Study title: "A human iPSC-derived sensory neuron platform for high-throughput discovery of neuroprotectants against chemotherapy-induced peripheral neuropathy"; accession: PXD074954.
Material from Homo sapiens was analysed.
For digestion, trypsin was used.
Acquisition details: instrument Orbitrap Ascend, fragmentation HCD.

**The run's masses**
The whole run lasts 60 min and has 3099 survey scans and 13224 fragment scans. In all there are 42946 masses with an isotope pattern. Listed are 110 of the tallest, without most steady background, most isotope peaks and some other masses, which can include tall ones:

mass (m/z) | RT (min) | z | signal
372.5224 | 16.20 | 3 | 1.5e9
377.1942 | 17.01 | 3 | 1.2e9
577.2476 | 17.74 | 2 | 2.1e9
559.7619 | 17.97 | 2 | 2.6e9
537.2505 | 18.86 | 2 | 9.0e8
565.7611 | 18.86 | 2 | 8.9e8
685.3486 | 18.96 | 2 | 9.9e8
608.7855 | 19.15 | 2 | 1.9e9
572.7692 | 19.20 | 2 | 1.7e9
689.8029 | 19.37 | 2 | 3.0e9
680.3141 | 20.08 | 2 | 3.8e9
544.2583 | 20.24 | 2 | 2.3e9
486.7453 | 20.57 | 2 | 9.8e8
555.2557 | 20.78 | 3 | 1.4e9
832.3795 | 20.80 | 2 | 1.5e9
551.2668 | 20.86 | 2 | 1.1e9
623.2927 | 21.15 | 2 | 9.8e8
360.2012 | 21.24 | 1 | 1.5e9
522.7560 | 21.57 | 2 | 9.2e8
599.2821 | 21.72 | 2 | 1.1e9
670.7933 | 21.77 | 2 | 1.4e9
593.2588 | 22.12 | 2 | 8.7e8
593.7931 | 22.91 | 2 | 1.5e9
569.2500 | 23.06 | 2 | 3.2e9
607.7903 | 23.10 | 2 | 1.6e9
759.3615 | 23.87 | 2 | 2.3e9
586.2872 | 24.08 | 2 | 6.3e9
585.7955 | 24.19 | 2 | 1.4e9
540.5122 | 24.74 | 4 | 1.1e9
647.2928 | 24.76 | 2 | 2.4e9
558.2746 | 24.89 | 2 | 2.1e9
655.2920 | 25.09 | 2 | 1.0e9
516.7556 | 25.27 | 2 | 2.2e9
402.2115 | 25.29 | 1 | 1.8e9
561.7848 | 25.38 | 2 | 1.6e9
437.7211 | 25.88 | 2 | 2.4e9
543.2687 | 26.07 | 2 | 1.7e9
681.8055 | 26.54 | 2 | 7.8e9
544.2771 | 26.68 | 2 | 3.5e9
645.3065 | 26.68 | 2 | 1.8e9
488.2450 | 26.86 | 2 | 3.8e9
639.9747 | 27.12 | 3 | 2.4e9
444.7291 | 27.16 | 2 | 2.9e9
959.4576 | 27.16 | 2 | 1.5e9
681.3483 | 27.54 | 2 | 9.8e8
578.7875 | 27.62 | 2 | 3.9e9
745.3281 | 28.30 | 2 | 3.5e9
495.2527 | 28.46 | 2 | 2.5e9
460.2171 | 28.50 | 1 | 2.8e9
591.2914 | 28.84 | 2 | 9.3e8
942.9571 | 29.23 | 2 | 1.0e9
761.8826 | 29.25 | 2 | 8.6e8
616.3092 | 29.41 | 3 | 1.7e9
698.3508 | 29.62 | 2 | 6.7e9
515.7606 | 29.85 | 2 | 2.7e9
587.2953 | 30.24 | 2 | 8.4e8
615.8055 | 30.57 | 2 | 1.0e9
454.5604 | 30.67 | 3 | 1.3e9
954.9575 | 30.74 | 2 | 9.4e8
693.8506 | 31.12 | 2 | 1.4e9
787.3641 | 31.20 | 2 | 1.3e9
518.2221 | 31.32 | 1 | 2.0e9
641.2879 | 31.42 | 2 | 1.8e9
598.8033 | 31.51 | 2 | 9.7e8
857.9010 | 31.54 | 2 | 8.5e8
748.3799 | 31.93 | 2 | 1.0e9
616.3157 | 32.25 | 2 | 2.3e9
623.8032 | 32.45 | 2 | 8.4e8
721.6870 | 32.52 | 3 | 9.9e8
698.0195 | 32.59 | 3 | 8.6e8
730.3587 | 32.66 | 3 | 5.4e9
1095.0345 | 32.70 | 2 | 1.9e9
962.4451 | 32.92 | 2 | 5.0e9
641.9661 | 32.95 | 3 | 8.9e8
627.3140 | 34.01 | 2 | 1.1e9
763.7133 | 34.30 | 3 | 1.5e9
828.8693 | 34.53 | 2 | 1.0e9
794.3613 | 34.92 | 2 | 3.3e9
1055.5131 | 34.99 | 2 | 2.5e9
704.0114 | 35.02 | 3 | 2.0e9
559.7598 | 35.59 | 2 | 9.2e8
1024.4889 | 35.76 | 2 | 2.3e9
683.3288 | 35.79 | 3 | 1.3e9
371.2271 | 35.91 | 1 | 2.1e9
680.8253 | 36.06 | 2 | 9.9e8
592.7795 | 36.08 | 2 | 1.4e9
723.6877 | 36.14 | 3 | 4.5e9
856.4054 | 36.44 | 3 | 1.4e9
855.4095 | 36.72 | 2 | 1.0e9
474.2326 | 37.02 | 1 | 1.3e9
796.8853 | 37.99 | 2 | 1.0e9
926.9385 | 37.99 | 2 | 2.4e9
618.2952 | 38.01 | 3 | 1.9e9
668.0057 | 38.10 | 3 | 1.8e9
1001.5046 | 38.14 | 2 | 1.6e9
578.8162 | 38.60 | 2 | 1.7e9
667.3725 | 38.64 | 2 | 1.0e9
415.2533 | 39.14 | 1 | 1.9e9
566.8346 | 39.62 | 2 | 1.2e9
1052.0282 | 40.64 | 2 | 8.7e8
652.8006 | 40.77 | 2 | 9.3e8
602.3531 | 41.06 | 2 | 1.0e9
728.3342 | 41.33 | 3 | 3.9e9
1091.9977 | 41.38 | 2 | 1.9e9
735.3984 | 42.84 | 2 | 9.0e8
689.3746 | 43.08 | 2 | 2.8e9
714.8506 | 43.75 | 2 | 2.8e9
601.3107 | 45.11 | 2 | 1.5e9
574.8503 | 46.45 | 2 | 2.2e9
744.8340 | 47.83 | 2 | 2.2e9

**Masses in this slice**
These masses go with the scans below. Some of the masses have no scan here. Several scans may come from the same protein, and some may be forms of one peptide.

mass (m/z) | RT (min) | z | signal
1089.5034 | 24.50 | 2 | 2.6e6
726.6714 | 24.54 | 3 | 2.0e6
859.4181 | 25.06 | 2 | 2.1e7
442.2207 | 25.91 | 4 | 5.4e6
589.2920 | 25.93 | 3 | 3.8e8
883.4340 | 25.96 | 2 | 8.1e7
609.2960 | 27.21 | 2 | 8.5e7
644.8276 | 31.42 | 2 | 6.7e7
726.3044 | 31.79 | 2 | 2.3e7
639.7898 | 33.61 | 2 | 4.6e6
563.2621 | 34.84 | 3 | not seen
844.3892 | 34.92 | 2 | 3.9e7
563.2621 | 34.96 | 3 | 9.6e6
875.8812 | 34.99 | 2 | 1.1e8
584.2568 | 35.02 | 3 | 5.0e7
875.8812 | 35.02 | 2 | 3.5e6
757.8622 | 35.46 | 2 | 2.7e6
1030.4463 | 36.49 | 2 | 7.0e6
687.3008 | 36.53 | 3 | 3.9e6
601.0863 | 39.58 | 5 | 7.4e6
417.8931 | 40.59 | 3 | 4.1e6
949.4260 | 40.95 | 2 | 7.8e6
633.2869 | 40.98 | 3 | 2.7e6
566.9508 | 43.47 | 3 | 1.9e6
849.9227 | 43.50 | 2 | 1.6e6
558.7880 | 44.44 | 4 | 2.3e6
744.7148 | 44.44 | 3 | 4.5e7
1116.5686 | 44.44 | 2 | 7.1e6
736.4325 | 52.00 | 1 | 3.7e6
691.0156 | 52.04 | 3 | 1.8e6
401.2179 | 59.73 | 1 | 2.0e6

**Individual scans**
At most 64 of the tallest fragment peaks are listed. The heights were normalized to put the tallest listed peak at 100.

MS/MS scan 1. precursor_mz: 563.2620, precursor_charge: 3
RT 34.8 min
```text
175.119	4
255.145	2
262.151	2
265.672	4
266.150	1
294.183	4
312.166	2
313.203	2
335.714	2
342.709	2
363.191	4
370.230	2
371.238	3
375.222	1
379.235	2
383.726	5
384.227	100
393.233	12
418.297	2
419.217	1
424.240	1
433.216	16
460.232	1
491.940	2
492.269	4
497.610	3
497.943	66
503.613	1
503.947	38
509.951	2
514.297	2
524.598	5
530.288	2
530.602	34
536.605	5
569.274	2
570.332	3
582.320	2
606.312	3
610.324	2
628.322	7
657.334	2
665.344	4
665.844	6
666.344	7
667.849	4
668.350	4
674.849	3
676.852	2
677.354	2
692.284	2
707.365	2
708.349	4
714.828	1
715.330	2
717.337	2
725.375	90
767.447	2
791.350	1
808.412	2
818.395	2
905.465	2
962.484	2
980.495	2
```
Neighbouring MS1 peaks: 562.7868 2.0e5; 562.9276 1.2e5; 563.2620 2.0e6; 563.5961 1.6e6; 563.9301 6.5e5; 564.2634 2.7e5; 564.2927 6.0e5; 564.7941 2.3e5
Best match: (tmtpro)-S(ph)RGPT(ph)PPAMGPR
Confidence: confident
Other possibilities: n/a
From: MAP7 domain-containing protein 1 (MAP7D1, Q3KQU3)
Assignments: {"175.119": "y1", "255.145": "y2-NH3", "265.672": "b2-H3PO4++", "266.150": "PPA internal", "294.183": "b3-H3PO4++", "312.166": "y3-NH3", "342.709": "b4-H3PO4++", "363.191": "y7++", "433.216": "b5-H3PO4++", "460.232": "y4", "530.602": "precursor-H3PO4+++", "657.334": "a3", "708.349": "y7-NH3", "725.375": "y7", "808.412": "y8-H3PO4", "905.465": "y9-H3PO4", "962.484": "b6-H3PO4"}

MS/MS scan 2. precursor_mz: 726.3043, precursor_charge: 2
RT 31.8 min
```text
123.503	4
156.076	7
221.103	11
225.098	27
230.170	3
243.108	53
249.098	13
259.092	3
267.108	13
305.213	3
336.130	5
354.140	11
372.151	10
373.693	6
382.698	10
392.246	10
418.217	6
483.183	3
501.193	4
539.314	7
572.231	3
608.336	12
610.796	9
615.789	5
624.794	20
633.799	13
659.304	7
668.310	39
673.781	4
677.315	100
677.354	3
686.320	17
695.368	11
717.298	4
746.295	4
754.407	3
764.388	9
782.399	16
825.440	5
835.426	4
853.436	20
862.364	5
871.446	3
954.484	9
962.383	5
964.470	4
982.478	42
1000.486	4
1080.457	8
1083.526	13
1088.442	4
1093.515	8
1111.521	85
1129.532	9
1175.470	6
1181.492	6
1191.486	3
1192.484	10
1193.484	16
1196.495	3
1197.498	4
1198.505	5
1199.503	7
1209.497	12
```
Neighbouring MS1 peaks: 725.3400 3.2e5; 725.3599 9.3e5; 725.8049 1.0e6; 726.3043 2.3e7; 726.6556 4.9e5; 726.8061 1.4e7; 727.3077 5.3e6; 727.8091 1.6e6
Best match: (tmtpro)-SFS(ph)SSAEEHS
Confidence: confident
Other possibilities: n/a
From: Small glutamine-rich tetratricopeptide repeat-containing protein beta (SGTB, Q96EQ0)
Assignments: {"225.098": "y2-H2O", "243.108": "y2", "249.098": "EH-H2O internal", "259.092": "EE internal", "267.108": "EH internal", "305.213": "tag ion", "354.140": "y3-H2O", "372.151": "y3", "392.246": "b1", "483.183": "y4-H2O", "501.193": "y4", "539.314": "b2", "572.231": "y5", "608.336": "b3-H3PO4", "624.794": "b9-H3PO4++", "673.781": "b9++", "677.315": "precursor-H3PO4++", "695.368": "b4-H3PO4", "717.298": "precursor-H2O++", "746.295": "y7", "782.399": "b5-H3PO4", "853.436": "b6-H3PO4", "862.364": "b5-H2O", "962.383": "y9-H3PO4", "982.478": "b7-H3PO4", "1080.457": "b7", "1111.521": "b8-H3PO4", "1191.486": "b8-H2O", "1209.497": "b8"}

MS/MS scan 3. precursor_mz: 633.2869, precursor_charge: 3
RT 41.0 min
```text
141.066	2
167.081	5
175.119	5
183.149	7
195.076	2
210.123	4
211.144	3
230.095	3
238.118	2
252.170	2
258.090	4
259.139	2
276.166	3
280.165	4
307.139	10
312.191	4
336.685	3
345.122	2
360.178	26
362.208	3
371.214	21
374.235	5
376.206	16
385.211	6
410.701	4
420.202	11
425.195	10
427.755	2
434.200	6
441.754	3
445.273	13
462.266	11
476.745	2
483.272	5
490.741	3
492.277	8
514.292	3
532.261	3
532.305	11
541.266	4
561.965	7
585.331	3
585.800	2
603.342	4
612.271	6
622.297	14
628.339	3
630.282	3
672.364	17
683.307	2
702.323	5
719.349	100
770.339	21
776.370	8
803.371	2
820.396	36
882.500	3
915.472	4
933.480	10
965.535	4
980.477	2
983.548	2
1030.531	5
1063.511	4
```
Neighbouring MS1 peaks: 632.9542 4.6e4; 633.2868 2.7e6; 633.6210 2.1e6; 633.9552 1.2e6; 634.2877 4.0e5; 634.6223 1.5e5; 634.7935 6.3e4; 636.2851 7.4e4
Best match: (tmtpro)-S(ph)ASAS(ph)PLTPC(cam)SVTR
Confidence: confident
Other possibilities: n/a
From: MAP7 domain-containing protein 1 (MAP7D1, Q3KQU3)
Assignments: {"175.119": "y1", "183.149": "PL-CO internal", "211.144": "PL internal", "230.095": "PC(cam)-CO internal", "258.090": "PC(cam) internal", "259.139": "y2-NH3", "276.166": "y2", "312.191": "PLT internal", "345.122": "PC(cam)S internal", "360.178": "y6++", "410.701": "y7++", "445.273": "b2-H3PO4", "462.266": "y4", "532.305": "b3-H3PO4", "585.800": "y11-H3PO4++", "603.342": "b4-H3PO4", "612.271": "b3-H2O", "622.297": "y5", "630.282": "b3", "683.307": "b4-H2O", "702.323": "y6-NH3", "719.349": "y6", "770.339": "b5-H3PO4", "803.371": "y7-NH3", "820.396": "y7", "915.472": "y8-H2O", "933.480": "y8", "980.477": "b7-H3PO4", "1030.531": "y9"}

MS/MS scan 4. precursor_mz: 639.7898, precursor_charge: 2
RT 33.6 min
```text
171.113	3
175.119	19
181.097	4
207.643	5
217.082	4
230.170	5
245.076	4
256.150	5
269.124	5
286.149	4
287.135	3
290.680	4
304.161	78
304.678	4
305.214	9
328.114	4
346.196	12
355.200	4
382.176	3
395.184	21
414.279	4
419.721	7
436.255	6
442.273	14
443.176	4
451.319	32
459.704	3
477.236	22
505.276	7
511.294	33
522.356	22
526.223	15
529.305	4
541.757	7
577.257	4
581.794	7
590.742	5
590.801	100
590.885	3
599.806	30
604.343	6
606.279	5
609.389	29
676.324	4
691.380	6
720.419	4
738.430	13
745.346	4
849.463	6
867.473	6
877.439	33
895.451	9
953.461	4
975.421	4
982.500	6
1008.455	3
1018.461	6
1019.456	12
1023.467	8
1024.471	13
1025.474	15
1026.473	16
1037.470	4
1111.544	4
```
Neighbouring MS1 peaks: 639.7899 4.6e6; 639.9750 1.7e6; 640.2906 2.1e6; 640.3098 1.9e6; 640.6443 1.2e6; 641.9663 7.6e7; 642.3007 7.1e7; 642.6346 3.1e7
Best match: (tmtpro)-MS(ph)VSADER
Confidence: confident
Other possibilities: n/a
From: Zinc finger and BTB domain-containing protein 1 (ZBTB1, Q9Y2K1)
Assignments: {"175.119": "y1", "286.149": "y2-H2O", "287.135": "y2-NH3", "304.161": "y2", "305.214": "tag ion", "436.255": "b1", "505.276": "b2-H3PO4", "577.257": "y5", "590.801": "precursor-H3PO4++", "604.343": "b3-H3PO4", "676.324": "y6", "691.380": "b4-H3PO4", "745.346": "y7-H3PO4", "877.439": "b6-H3PO4", "975.421": "b6"}

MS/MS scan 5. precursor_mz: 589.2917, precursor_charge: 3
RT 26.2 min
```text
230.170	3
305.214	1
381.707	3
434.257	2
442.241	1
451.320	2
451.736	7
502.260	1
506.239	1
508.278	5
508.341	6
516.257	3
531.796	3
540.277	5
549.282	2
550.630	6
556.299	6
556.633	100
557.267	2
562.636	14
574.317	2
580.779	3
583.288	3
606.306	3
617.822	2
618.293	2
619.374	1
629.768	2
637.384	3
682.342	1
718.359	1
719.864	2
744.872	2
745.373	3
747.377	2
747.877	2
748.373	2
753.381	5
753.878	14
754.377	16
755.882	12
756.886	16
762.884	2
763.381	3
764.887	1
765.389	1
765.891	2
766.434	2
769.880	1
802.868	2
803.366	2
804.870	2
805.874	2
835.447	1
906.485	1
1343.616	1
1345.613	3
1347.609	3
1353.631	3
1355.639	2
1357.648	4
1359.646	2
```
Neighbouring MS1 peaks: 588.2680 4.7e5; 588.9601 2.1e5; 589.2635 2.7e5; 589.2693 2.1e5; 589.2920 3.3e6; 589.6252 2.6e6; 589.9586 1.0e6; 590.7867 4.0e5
Best match: (tmtpro)-EGDRAS(ph)EEGK(tmtpro)
Confidence: confident
Other possibilities: n/a
From: E3 ubiquitin-protein ligase HUWE1 (HUWE1, Q7Z6Z7)
Assignments: {"305.214": "tag ion", "381.707": "b4++", "434.257": "b1", "451.320": "y1", "451.736": "b6-H3PO4++", "508.341": "y2", "516.257": "b7-H3PO4++", "531.796": "y7-H3PO4++", "556.633": "precursor-H3PO4+++", "583.288": "precursor-H2O+++", "606.306": "b3", "617.822": "y9-H3PO4++", "619.374": "y3-H2O", "629.768": "b8++", "637.384": "y3", "766.434": "y4", "835.447": "y5-H3PO4", "906.485": "y6-H3PO4"}

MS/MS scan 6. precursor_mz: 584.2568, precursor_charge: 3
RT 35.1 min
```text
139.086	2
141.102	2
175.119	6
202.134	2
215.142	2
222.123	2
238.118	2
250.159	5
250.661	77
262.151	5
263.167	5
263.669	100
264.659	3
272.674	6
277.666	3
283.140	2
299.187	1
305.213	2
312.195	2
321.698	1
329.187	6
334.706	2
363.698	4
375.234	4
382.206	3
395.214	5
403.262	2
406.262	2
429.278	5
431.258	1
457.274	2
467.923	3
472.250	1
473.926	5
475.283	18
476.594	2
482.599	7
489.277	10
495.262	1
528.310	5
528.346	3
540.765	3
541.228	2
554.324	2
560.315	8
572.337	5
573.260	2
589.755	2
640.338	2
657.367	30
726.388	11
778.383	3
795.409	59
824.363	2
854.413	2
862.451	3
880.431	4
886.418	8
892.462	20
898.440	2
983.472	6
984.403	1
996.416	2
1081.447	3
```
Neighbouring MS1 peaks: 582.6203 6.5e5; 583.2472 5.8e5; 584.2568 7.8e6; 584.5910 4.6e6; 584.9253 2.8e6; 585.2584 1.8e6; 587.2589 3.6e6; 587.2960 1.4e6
Best match: (tmtpro)-TS(ph)PPC(cam)S(ph)PANLSR
Confidence: confident
Other possibilities: n/a
From: Choline-phosphate cytidylyltransferase A (PCYT1A, P49585)
Assignments: {"175.119": "y1", "262.151": "y2", "283.140": "PAN internal", "305.213": "tag ion", "329.187": "y6++", "363.698": "y7-H3PO4++", "375.234": "y3", "406.262": "b1", "472.250": "y4-NH3", "475.283": "b2-H3PO4", "489.277": "y4", "540.765": "y10-H3PO4++", "541.228": "y9++", "560.315": "y5", "572.337": "b3-H3PO4", "573.260": "b2", "589.755": "y10++", "640.338": "y6-NH3", "657.367": "y6", "726.388": "y7-H3PO4", "824.363": "y7", "886.418": "y8-H3PO4", "983.472": "y9-H3PO4", "984.403": "y8", "996.416": "b6-H3PO4", "1081.447": "y9"}

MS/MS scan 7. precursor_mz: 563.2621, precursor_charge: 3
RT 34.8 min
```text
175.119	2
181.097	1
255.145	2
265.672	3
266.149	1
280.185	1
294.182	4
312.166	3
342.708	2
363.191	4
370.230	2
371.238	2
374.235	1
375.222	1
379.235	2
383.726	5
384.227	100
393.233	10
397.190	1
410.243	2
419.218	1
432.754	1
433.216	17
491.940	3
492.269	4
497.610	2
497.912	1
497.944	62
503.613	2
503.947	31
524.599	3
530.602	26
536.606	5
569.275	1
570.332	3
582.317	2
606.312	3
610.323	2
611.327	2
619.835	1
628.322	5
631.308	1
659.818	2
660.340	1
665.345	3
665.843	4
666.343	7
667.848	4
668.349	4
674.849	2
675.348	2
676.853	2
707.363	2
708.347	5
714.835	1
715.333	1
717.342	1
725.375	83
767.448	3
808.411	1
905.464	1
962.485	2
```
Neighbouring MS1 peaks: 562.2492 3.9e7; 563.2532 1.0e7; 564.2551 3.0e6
Same precursor as scan 1 and at about the same time. The peaks in common include scan 1's y1, y7 and y7++.
Best match: (tmtpro)-S(ph)RGPT(ph)PPAMGPR
Confidence: confident
Other possibilities: n/a
From: MAP7 domain-containing protein 1 (MAP7D1, Q3KQU3)
Assignments: {"175.119": "y1", "255.145": "y2-NH3", "265.672": "b2-H3PO4++", "266.149": "PPA internal", "294.182": "b3-H3PO4++", "312.166": "y3-NH3", "342.708": "b4-H3PO4++", "363.191": "y7++", "397.190": "PPAM internal", "433.216": "b5-H3PO4++", "530.602": "precursor-H3PO4+++", "628.322": "b2", "631.308": "b9-H3PO4++", "659.818": "b10-H3PO4++", "708.347": "y7-NH3", "725.375": "y7", "808.411": "y8-H3PO4", "905.464": "y9-H3PO4", "962.485": "b6-H3PO4"}

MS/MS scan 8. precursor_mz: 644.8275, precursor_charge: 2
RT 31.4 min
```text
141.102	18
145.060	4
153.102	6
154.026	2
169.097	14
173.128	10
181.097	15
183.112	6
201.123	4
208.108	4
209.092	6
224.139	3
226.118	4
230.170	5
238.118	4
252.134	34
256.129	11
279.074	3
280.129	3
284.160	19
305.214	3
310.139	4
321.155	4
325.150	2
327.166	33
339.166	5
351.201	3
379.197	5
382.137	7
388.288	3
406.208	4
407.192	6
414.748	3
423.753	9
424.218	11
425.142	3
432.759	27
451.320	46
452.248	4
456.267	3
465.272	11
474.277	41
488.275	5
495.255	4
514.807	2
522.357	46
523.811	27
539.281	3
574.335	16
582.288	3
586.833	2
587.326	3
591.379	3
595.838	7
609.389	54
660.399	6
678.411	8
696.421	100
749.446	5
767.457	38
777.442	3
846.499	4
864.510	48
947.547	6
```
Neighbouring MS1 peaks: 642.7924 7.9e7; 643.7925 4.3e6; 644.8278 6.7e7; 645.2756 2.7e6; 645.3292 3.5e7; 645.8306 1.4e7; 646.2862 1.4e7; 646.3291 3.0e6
Best match: none found

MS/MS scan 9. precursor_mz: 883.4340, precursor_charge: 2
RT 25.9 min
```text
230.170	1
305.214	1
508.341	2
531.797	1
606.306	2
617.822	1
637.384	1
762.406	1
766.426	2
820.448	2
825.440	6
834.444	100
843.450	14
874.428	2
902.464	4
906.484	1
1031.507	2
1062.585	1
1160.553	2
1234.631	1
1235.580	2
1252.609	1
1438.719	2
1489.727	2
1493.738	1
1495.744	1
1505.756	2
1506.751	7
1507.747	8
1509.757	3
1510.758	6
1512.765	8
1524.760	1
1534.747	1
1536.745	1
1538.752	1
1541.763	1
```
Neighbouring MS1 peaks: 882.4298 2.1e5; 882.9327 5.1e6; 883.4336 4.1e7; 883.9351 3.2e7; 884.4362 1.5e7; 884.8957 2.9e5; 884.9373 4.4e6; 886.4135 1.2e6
The same neutral mass as scan 5, at another charge and at about the same time. Shared peaks include that scan's b3, y2, y3 and y4.
Best match: (tmtpro)-EGDRAS(ph)EEGK(tmtpro)
Confidence: confident
Other possibilities: n/a
From: E3 ubiquitin-protein ligase HUWE1 (HUWE1, Q7Z6Z7)
Assignments: {"305.214": "tag ion", "508.341": "y2", "531.797": "y7-H3PO4++", "606.306": "b3", "617.822": "y9-H3PO4++", "637.384": "y3", "762.406": "b4", "766.426": "y4", "834.444": "precursor-H3PO4++", "874.428": "precursor-H2O++", "902.464": "b6-H3PO4", "906.484": "y6-H3PO4", "1031.507": "b7-H3PO4", "1062.585": "y7-H3PO4", "1160.553": "y7", "1234.631": "y9-H3PO4"}

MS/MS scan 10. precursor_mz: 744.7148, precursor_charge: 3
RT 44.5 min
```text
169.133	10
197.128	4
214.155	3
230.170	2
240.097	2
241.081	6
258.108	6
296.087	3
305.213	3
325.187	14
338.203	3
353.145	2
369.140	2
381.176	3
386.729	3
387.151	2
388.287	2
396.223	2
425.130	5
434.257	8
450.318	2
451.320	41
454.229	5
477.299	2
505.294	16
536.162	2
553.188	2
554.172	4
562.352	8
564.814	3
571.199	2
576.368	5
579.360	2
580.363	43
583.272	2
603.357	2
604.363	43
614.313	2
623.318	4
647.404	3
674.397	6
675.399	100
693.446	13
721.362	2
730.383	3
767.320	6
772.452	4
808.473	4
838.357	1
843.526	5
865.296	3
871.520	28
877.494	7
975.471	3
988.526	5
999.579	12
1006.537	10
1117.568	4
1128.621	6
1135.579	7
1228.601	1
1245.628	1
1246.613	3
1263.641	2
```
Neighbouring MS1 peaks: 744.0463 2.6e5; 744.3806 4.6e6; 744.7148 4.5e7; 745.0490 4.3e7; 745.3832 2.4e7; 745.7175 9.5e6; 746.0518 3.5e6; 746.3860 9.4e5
Best match: (tmtpro)-EAVAPVQEES(ph)DLEK(tmtpro)
Confidence: confident
Other possibilities: n/a
From: Cytoplasmic dynein 1 intermediate chain 2 (DYNC1I2, Q13409)
Assignments: {"169.133": "PV-CO internal", "197.128": "PV internal", "240.097": "QE-H2O internal", "258.108": "QE internal", "305.213": "tag ion", "325.187": "PVQ internal", "369.140": "QEE-H2O internal", "387.151": "QEE internal", "396.223": "y4-NH3++", "434.257": "b1", "451.320": "y1", "454.229": "PVQE internal", "477.299": "a2", "505.294": "b2", "562.352": "y2-H2O", "576.368": "a3", "580.363": "y2", "583.272": "PVQEE internal", "604.363": "b3", "647.404": "a4", "675.399": "b4", "693.446": "y3", "730.383": "y10-H3PO4++", "772.452": "b5", "808.473": "y4", "843.526": "a6", "871.520": "b6", "877.494": "y5-H3PO4", "975.471": "y5", "999.579": "b7", "1006.537": "y6-H3PO4", "1128.621": "b8", "1135.579": "y7-H3PO4", "1263.641": "y8-H3PO4"}

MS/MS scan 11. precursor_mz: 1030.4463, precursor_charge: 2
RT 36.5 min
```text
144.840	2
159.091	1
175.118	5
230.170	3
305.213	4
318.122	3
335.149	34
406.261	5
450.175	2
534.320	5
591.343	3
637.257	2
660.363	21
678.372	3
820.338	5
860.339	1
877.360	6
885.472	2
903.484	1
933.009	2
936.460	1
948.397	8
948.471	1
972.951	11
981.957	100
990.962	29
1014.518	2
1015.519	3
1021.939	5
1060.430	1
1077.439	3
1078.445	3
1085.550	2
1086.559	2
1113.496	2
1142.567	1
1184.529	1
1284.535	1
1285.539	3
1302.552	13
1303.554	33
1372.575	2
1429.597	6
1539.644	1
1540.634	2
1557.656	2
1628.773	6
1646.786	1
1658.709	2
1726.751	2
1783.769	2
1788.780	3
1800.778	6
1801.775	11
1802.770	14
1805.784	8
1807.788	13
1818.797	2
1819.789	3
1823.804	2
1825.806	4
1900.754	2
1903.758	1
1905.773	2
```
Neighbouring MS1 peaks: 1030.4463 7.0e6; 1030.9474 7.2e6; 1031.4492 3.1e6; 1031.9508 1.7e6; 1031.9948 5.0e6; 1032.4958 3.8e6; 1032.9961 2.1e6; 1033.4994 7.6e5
Best match: (tmtpro)-TQGS(ph)PQEAGPSWDC(cam)R
Confidence: confident
Other possibilities: n/a
From: Pleckstrin homology domain-containing family G member 5 (PLEKHG5, O94827)
Assignments: {"159.091": "imm W", "175.118": "y1", "305.213": "tag ion", "318.122": "y2-NH3", "335.149": "y2", "406.261": "b1", "450.175": "y3", "534.320": "b2", "591.343": "b3", "660.363": "b4-H3PO4", "820.338": "y6", "860.339": "y7-NH3", "877.360": "y7", "885.472": "b6-H3PO4", "948.397": "y8", "1014.518": "b7-H3PO4", "1021.939": "precursor-NH3++", "1077.439": "y9", "1078.445": "y9 isotope", "1085.550": "b8-H3PO4", "1086.559": "b8-H3PO4 isotope", "1142.567": "b9-H3PO4", "1284.535": "y11-H2O", "1302.552": "y11"}

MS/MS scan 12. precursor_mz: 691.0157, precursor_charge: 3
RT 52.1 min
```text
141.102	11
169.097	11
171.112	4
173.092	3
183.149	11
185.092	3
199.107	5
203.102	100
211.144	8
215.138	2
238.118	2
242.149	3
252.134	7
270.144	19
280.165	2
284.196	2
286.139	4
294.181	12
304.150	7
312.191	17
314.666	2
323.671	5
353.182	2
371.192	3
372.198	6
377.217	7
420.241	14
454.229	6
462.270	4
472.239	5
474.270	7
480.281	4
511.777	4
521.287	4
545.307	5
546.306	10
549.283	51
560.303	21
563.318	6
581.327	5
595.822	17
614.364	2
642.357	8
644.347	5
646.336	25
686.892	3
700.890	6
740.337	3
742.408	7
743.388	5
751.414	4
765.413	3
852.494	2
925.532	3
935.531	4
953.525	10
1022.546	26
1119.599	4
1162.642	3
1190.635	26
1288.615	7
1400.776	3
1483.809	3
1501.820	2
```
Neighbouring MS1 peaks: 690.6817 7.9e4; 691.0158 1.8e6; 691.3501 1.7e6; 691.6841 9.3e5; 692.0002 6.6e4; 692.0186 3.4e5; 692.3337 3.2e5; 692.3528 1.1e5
Best match: (tmtpro)-DEPPPLS(ph)PAPLTPATPS
Confidence: confident
Other possibilities: n/a
From: E3 ubiquitin-protein ligase HUWE1 (HUWE1, Q7Z6Z7)
Assignments: {"141.102": "PA-CO internal", "169.097": "PA internal", "171.112": "TP-CO internal", "173.092": "AT internal", "183.149": "PL-CO internal", "185.092": "y2-H2O", "199.107": "TP internal", "203.102": "y2", "211.144": "PL internal", "215.138": "LT internal", "252.134": "TPA-H2O internal", "270.144": "TPA internal", "286.139": "y3-H2O", "294.181": "PLT-H2O internal", "304.150": "y3", "312.191": "PLT internal", "371.192": "TPAT internal", "420.241": "b1", "454.229": "y5-H2O", "472.239": "y5", "480.281": "PAPLT internal", "521.287": "a2", "549.283": "b2", "581.327": "PLTPAT internal", "646.336": "b3", "743.388": "b4", "765.413": "y8-H2O", "925.532": "a6", "953.525": "b6", "1022.546": "b7-H3PO4", "1119.599": "b8-H3PO4", "1190.635": "b9-H3PO4", "1288.615": "b9", "1400.776": "b11-H3PO4", "1501.820": "b12-H3PO4"}

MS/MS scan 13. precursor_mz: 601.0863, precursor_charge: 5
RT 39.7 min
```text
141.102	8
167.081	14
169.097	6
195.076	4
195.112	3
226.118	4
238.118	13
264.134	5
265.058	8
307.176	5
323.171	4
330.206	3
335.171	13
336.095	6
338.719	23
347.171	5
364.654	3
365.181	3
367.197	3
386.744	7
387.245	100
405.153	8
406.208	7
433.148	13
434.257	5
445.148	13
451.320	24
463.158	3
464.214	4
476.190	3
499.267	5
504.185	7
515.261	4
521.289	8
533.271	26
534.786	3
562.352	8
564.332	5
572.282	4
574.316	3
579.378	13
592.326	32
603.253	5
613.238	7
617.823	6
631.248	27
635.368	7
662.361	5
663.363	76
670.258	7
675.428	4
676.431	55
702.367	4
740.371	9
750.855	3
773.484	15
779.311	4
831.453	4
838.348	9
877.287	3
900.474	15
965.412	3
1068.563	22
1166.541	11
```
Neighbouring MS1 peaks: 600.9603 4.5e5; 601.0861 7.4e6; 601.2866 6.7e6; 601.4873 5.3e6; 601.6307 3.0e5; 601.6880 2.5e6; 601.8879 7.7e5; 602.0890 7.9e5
Best match: (tmtpro)-ESAAPAS(ph)PAPS(ph)PAPSPT(ph)PAPPQK(tmtpro)
Confidence: possible
Other possibilities: (tmtpro)-ESAAPAS(ph)PAPS(ph)PAPS(ph)PTPAPPQK(tmtpro) (possible)
These differ only in where the modification sits.
From: MAP7 domain-containing protein 1 (MAP7D1, Q3KQU3)
Assignments, taking the likeliest candidate: {"141.102": "AP-CO internal", "169.097": "AP internal", "195.112": "PP internal", "226.118": "PQ internal", "265.058": "S(ph)P internal", "323.171": "PPQ internal", "330.206": "y3-NH3++", "336.095": "PAS(ph) internal", "338.719": "y3++", "387.245": "y4++", "433.148": "PAS(ph)P internal", "434.257": "b1", "451.320": "y1", "463.158": "PSPT(ph) internal", "504.185": "PAS(ph)PA internal", "521.289": "b2", "562.352": "y2-NH3", "564.332": "a3", "574.316": "b3-H2O", "579.378": "y2", "592.326": "b3", "631.248": "PAPSPT(ph) internal", "635.368": "a4", "663.363": "b4", "676.431": "y3", "702.367": "y10++", "773.484": "y4", "831.453": "b6", "900.474": "b7-H3PO4", "1068.563": "b9-H3PO4", "1166.541": "b9"}

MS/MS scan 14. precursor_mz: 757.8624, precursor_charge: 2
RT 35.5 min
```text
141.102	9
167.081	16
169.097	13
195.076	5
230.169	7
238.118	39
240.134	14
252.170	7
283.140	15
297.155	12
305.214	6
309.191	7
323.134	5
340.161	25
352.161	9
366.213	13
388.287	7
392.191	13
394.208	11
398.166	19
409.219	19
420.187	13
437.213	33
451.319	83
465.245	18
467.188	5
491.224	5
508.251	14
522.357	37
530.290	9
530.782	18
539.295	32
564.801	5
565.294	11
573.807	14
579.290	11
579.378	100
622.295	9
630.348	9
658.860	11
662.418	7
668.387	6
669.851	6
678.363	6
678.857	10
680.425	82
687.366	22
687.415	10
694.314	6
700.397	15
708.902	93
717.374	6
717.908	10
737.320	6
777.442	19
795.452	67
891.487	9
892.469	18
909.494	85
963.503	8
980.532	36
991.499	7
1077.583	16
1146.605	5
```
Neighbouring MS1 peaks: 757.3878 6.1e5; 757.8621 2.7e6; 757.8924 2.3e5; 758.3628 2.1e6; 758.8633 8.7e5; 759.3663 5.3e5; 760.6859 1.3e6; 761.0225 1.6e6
Best match: no peptide assigned

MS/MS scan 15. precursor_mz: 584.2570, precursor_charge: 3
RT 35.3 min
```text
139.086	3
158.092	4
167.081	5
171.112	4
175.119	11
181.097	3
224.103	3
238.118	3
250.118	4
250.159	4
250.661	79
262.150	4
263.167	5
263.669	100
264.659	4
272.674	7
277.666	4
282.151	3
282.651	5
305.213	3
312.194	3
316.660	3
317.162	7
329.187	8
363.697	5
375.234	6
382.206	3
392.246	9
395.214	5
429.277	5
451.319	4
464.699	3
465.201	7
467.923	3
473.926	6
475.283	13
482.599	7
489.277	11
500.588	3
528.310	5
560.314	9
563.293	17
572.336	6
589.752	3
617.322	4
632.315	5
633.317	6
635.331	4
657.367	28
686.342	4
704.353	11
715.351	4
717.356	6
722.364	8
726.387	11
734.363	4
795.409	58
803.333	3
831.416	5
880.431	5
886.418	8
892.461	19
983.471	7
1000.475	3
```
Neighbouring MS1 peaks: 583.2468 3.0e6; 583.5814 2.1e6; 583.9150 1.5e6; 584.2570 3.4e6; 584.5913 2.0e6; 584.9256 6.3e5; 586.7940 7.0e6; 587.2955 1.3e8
The same precursor as scan 6 and at about the same time. Shared peaks include that scan's y1, y2, y3, y4, y5, y6, y6++ and y10++.
Best match: (tmtpro)-TS(ph)PPC(cam)S(ph)PANLSR
Confidence: probable
Other possibilities: (tmtpro)-T(ph)SPPC(cam)S(ph)PANLSR (unlikely)
These differ only in where the modification sits.
From: Choline-phosphate cytidylyltransferase A (PCYT1A, P49585)
Assignments, taking the likeliest candidate: {"158.092": "y1-NH3", "175.119": "y1", "262.150": "y2", "305.213": "tag ion", "329.187": "y6++", "363.697": "y7-H3PO4++", "375.234": "y3", "475.283": "b2-H3PO4", "489.277": "y4", "560.314": "y5", "572.336": "b3-H3PO4", "589.752": "y10++", "657.367": "y6", "726.387": "y7-H3PO4", "886.418": "y8-H3PO4", "983.471": "y9-H3PO4"}

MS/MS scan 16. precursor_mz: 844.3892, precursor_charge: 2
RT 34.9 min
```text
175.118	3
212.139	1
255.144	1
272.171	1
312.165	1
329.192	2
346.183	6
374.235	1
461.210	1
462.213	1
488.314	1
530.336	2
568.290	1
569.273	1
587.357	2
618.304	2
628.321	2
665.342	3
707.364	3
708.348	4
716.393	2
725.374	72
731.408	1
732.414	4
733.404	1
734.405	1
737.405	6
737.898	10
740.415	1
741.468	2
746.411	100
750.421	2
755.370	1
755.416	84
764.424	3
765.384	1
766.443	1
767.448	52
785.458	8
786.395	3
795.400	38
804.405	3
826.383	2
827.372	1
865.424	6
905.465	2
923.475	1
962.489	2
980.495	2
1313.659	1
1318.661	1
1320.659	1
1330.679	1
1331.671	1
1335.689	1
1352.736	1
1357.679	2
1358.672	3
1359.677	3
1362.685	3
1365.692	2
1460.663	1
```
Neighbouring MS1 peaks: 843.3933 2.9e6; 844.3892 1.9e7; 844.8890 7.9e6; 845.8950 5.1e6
Best match: (tmtpro)-S(ph)RGPT(ph)PPAMGPR
Confidence: confident
Other possibilities: n/a
From: MAP7 domain-containing protein 1 (MAP7D1, Q3KQU3)
Assignments: {"175.118": "y1", "255.144": "y2-NH3", "272.171": "y2", "312.165": "y3-NH3", "329.192": "y3", "530.336": "b2-H3PO4", "587.357": "b3-H3PO4", "708.348": "y7-NH3", "725.374": "y7", "795.400": "precursor-H3PO4++", "865.424": "b5-H3PO4", "905.465": "y9-H3PO4"}

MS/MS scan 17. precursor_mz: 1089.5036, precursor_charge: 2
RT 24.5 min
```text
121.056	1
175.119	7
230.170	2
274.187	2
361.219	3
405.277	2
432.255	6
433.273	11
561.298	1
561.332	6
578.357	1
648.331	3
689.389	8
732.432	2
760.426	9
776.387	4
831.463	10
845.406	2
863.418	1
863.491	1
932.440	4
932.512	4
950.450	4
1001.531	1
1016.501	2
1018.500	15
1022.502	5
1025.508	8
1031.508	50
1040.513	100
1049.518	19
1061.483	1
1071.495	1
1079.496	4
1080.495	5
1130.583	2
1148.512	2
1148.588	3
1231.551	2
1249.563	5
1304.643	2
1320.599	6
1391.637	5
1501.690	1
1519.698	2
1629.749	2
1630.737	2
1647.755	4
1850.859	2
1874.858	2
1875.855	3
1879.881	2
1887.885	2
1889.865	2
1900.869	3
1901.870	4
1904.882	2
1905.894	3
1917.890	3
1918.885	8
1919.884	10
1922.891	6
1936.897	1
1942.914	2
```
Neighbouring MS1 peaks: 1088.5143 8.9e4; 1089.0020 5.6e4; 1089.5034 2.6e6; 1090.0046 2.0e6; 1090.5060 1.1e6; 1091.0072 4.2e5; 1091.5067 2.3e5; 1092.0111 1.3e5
Best match: (tmtpro)-QQQAATS(ph)ESSQSEASVR
Confidence: probable
Other possibilities: (tmtpro)-QQQAATSES(ph)SQSEASVR (unlikely)
These differ only in where the modification sits.
From: E3 ubiquitin-protein ligase HUWE1 (HUWE1, Q7Z6Z7)
Assignments, taking the likeliest candidate: {"175.119": "y1", "274.187": "y2", "361.219": "y3", "405.277": "a1", "432.255": "y4", "433.273": "b1", "561.298": "y5", "561.332": "b2", "648.331": "y6", "689.389": "b3", "732.432": "a4", "760.426": "b4", "776.387": "y7", "831.463": "b5", "845.406": "y8-H2O", "863.418": "y8", "932.440": "y9-H2O", "932.512": "b6", "950.450": "y9", "1001.531": "b7-H3PO4", "1040.513": "precursor-H3PO4++", "1061.483": "y10-H2O", "1079.496": "y10", "1080.495": "precursor-H2O++", "1130.583": "b8-H3PO4", "1148.512": "y11-H3PO4", "1249.563": "y12-H3PO4", "1304.643": "b10-H3PO4", "1320.599": "y13-H3PO4", "1391.637": "y14-H3PO4", "1519.698": "y15-H3PO4", "1647.755": "y16-H3PO4", "1905.894": "b16-H3PO4"}

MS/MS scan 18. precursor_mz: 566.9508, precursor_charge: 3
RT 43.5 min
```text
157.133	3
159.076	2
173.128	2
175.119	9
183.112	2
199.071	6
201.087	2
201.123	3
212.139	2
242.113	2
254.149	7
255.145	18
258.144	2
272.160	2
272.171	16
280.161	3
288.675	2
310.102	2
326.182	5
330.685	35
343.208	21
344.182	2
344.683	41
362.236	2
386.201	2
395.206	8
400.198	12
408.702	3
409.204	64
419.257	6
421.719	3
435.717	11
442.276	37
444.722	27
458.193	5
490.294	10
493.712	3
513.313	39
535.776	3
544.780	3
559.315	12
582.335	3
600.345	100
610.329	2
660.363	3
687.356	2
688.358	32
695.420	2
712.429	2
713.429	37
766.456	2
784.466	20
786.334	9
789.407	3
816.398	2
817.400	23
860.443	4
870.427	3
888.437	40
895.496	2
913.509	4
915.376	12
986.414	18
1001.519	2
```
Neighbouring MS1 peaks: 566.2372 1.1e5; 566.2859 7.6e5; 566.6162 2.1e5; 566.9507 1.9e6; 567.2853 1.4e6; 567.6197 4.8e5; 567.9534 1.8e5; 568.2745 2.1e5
Best match: (tmtpro)-GGAS(ph)EEALSAVAPR
Confidence: confident
Other possibilities: n/a
From: Synaptojanin-2 (SYNJ2, O15056)
Assignments: {"159.076": "SA internal", "173.128": "LS-CO internal", "175.119": "y1", "183.112": "LS-H2O internal", "201.087": "EA internal", "201.123": "LS internal", "254.149": "ALS-H2O internal", "255.145": "y2-NH3", "258.144": "SAV internal", "272.160": "ALS internal", "272.171": "y2", "326.182": "y3-NH3", "343.208": "y3", "362.236": "b1", "419.257": "b2", "442.276": "y4", "490.294": "b3", "513.313": "y5", "559.315": "b4-H3PO4", "582.335": "y6-H2O", "600.345": "y6", "688.358": "b5-H3PO4", "695.420": "y7-H2O", "713.429": "y7", "766.456": "y8-H2O", "784.466": "y8", "786.334": "b5", "817.400": "b6-H3PO4", "888.437": "b7-H3PO4", "895.496": "y9-H2O", "913.509": "y9", "915.376": "b6", "986.414": "b7", "1001.519": "b8-H3PO4"}

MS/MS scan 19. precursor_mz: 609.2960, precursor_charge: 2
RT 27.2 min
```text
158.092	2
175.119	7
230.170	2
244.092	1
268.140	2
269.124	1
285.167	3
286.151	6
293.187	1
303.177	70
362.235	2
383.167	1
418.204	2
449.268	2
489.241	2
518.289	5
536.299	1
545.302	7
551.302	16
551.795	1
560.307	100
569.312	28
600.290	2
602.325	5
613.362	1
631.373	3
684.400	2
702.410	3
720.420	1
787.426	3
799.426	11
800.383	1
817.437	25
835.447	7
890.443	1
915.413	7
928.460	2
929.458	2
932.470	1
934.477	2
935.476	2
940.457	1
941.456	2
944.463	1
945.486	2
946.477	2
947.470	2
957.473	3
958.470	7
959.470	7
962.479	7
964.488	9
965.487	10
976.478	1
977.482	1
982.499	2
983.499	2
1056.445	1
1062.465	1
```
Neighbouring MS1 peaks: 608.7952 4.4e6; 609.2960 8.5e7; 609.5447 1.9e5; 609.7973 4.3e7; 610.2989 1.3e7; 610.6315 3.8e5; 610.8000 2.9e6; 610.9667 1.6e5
Best match: (tmtpro)-GSS(ph)LADQR
Confidence: confident
Other possibilities: n/a
From: Target of Myb1 membrane trafficking protein (TOM1, O60784)
Assignments: {"158.092": "y1-NH3", "175.119": "y1", "244.092": "DQ internal", "285.167": "y2-H2O", "286.151": "y2-NH3", "303.177": "y2", "362.235": "b1", "418.204": "y3", "449.268": "b2", "489.241": "y4", "518.289": "b3-H3PO4", "560.307": "precursor-H3PO4++", "600.290": "precursor-H2O++", "602.325": "y5", "631.373": "b4-H3PO4", "702.410": "b5-H3PO4", "800.383": "b5", "817.437": "b6-H3PO4", "915.413": "b6", "945.486": "b7-H3PO4"}

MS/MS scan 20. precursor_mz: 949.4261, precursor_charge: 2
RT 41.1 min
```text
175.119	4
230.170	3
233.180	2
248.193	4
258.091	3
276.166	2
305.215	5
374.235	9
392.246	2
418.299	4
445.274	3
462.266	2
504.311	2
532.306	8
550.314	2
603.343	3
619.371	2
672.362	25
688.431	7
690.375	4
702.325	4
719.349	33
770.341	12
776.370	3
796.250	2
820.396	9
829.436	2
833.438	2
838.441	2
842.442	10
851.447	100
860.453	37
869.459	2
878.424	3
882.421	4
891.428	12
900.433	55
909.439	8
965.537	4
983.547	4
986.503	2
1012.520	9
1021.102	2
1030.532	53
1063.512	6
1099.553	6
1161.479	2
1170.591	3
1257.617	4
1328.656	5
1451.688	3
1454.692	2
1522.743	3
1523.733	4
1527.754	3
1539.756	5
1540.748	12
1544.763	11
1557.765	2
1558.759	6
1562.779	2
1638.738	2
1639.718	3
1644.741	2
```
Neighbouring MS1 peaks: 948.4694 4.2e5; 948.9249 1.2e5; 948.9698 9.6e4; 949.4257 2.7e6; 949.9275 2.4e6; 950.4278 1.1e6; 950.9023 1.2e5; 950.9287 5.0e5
Same neutral mass as scan 3, in a different charge state and at about the same time. Recurring here: that scan's y1, y2, y4, y6, y7 and y9.
Best match: (tmtpro)-S(ph)ASAS(ph)PLTPC(cam)SVTR
Confidence: probable
Other possibilities: n/a
From: MAP7 domain-containing protein 1 (MAP7D1, Q3KQU3)
Assignments: {"175.119": "y1", "276.166": "y2", "305.215": "tag ion", "445.274": "b2-H3PO4", "462.266": "y4", "532.306": "b3-H3PO4", "603.343": "b4-H3PO4", "702.325": "y6-NH3", "719.349": "y6", "770.341": "b5-H3PO4", "820.396": "y7", "900.433": "precursor-H3PO4++", "1012.520": "y9-H2O", "1030.532": "y9", "1099.553": "y10-H3PO4", "1161.479": "b8-H2O", "1170.591": "y11-H3PO4", "1257.617": "y12-H3PO4", "1328.656": "y13-H3PO4"}

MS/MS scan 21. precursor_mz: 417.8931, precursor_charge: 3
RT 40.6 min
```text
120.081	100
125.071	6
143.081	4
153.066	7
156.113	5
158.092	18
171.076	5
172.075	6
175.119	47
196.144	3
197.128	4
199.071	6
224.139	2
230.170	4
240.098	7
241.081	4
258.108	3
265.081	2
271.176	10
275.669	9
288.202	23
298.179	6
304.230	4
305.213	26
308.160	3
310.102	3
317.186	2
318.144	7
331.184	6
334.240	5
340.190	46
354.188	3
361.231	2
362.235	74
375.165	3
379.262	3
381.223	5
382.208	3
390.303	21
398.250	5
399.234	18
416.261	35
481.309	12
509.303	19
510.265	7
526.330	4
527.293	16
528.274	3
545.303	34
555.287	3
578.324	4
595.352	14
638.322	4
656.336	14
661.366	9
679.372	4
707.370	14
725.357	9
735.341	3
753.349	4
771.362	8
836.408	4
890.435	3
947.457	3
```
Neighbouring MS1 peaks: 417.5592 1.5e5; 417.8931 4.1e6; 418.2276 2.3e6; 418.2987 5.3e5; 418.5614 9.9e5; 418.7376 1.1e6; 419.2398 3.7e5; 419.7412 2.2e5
Best match: (tmtpro)-GFSE(-h2o)EQLR
Confidence: possible
Other possibilities: (tmtpro)-GFS(-h2o)EEQLR (possible)
These differ only in where the modification sits.
From: Transgelin-3 (TAGLN3, Q9UI15)
Assignments, taking the likeliest candidate: {"120.081": "imm F", "158.092": "y1-NH3", "171.076": "SE(-h2o)-CO internal", "175.119": "y1", "199.071": "SE(-h2o) internal", "240.098": "EQ-H2O internal", "241.081": "E(-h2o)E internal", "258.108": "EQ internal", "271.176": "y2-NH3", "288.202": "y2", "305.213": "tag ion", "334.240": "a1", "362.235": "b1", "398.250": "y3-H2O", "399.234": "y3-NH3", "416.261": "y3", "481.309": "a2", "509.303": "b2", "527.293": "y4-H2O", "528.274": "y4-NH3", "545.303": "y4", "578.324": "b3-H2O", "638.322": "y5-H2O", "656.336": "y5", "679.372": "a4", "707.370": "b4", "725.357": "y6-H2O", "836.408": "b5", "890.435": "y7"}

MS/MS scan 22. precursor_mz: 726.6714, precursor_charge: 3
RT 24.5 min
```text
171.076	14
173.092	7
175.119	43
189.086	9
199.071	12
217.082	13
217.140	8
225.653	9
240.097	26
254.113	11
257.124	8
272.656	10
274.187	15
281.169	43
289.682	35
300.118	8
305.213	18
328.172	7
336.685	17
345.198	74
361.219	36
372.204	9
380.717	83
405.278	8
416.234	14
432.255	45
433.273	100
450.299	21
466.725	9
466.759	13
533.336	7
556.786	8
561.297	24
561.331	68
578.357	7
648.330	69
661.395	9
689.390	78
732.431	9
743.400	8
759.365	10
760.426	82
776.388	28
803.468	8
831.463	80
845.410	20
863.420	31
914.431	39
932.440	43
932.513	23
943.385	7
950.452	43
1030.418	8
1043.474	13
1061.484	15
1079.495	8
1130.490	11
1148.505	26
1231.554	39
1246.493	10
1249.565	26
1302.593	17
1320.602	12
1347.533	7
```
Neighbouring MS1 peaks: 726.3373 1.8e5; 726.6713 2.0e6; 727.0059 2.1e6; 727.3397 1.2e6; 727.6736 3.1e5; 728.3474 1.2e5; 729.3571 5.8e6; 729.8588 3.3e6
Best match: (tmtpro)-QQQAATS(ph)ESSQSEASVR
Confidence: possible
Other possibilities: (tmtpro)-QQQAATSESS(ph)QSEASVR (unlikely); (tmtpro)-QQQAATSES(ph)SQSEASVR (unlikely)
These differ only in where the modification sits.
From: E3 ubiquitin-protein ligase HUWE1 (HUWE1, Q7Z6Z7)
Assignments, taking the likeliest candidate: {"173.092": "AT internal", "175.119": "y1", "189.086": "ES-CO internal", "199.071": "ES-H2O internal", "217.082": "ES internal", "257.124": "QQ internal", "274.187": "y2", "305.213": "tag ion", "361.219": "y3", "405.278": "a1", "432.255": "y4", "433.273": "b1", "466.725": "y9-H2O++", "533.336": "a2", "561.297": "y5", "561.331": "b2", "648.330": "y6", "661.395": "a3", "689.390": "b3", "732.431": "a4", "743.400": "b4-NH3", "759.365": "y7-NH3", "760.426": "b4", "776.388": "y7", "803.468": "a5", "831.463": "b5", "845.410": "y8-H2O", "863.420": "y8", "932.440": "y9-H2O", "932.513": "b6", "950.452": "y9", "1061.484": "y10-H2O", "1079.495": "y10", "1246.493": "y11", "1249.565": "y12-H3PO4", "1320.602": "y13-H3PO4", "1347.533": "y12"}

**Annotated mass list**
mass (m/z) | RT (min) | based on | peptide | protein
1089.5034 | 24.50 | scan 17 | (tmtpro)-QQQAATS(ph)ESSQSEASVR (site uncertain) | HUWE1
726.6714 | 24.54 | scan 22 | (tmtpro)-QQQAATS(ph)ESSQSEASVR (site uncertain) | HUWE1
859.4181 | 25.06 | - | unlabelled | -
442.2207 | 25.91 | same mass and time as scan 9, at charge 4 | (tmtpro)-EGDRAS(ph)EEGK(tmtpro) | HUWE1
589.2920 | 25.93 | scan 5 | (tmtpro)-EGDRAS(ph)EEGK(tmtpro) | HUWE1
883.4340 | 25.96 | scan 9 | (tmtpro)-EGDRAS(ph)EEGK(tmtpro) | HUWE1
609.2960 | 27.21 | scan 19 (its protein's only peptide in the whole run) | (tmtpro)-GSS(ph)LADQR | TOM1 (rests on one peptide)
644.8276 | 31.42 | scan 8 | unlabelled | -
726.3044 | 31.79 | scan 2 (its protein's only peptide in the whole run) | (tmtpro)-SFS(ph)SSAEEHS | SGTB (rests on one peptide)
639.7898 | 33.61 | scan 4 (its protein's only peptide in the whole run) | (tmtpro)-MS(ph)VSADER | ZBTB1 (rests on one peptide)
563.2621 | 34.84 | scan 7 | (tmtpro)-S(ph)RGPT(ph)PPAMGPR | MAP7D1
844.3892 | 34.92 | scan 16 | (tmtpro)-S(ph)RGPT(ph)PPAMGPR | MAP7D1
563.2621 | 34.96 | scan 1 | (tmtpro)-S(ph)RGPT(ph)PPAMGPR | MAP7D1
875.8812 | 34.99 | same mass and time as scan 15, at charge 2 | (tmtpro)-TS(ph)PPC(cam)S(ph)PANLSR (site uncertain) | PCYT1A
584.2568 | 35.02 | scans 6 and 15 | (tmtpro)-TS(ph)PPC(cam)S(ph)PANLSR | PCYT1A
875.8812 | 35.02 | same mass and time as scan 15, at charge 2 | (tmtpro)-TS(ph)PPC(cam)S(ph)PANLSR (site uncertain) | PCYT1A
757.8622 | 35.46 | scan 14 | unlabelled | -
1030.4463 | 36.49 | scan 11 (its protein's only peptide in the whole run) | (tmtpro)-TQGS(ph)PQEAGPSWDC(cam)R | PLEKHG5 (rests on one peptide)
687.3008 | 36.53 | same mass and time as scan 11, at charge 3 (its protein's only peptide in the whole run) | (tmtpro)-TQGS(ph)PQEAGPSWDC(cam)R | PLEKHG5 (rests on one peptide)
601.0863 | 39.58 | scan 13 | (tmtpro)-ESAAPAS(ph)PAPS(ph)PAPSPT(ph)PAPPQK(tmtpro) (site uncertain) | MAP7D1
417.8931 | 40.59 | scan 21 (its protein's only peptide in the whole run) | (tmtpro)-GFSE(-h2o)EQLR (site uncertain) | TAGLN3 (rests on one peptide)
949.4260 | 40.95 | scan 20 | (tmtpro)-S(ph)ASAS(ph)PLTPC(cam)SVTR | MAP7D1
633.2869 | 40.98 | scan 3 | (tmtpro)-S(ph)ASAS(ph)PLTPC(cam)SVTR | MAP7D1
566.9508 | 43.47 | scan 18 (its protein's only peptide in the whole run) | (tmtpro)-GGAS(ph)EEALSAVAPR | SYNJ2 (rests on one peptide)
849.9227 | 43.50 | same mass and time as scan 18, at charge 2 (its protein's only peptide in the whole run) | (tmtpro)-GGAS(ph)EEALSAVAPR | SYNJ2 (rests on one peptide)
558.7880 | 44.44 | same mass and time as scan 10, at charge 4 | (tmtpro)-EAVAPVQEES(ph)DLEK(tmtpro) | DYNC1I2
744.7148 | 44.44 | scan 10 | (tmtpro)-EAVAPVQEES(ph)DLEK(tmtpro) | DYNC1I2
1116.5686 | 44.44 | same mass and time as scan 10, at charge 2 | (tmtpro)-EAVAPVQEES(ph)DLEK(tmtpro) | DYNC1I2
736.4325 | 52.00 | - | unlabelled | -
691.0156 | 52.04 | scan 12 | (tmtpro)-DEPPPLS(ph)PAPLTPATPS | HUWE1
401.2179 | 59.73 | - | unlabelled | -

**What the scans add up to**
- Scans 1, 3, 7, 13, 16 and 20: 3 peptides of MAP7 domain-containing protein 1 (MAP7D1, Q3KQU3). These scans cover residues 93-104, 364-377 and 538-560 of its 841 residues.
- Scans 5, 9, 12, 17 and 22: 3 peptides of E3 ubiquitin-protein ligase HUWE1 (HUWE1, Q7Z6Z7). These scans cover residues 2047-2056, 3788-3804 and 3913-3929 of its 4374 residues.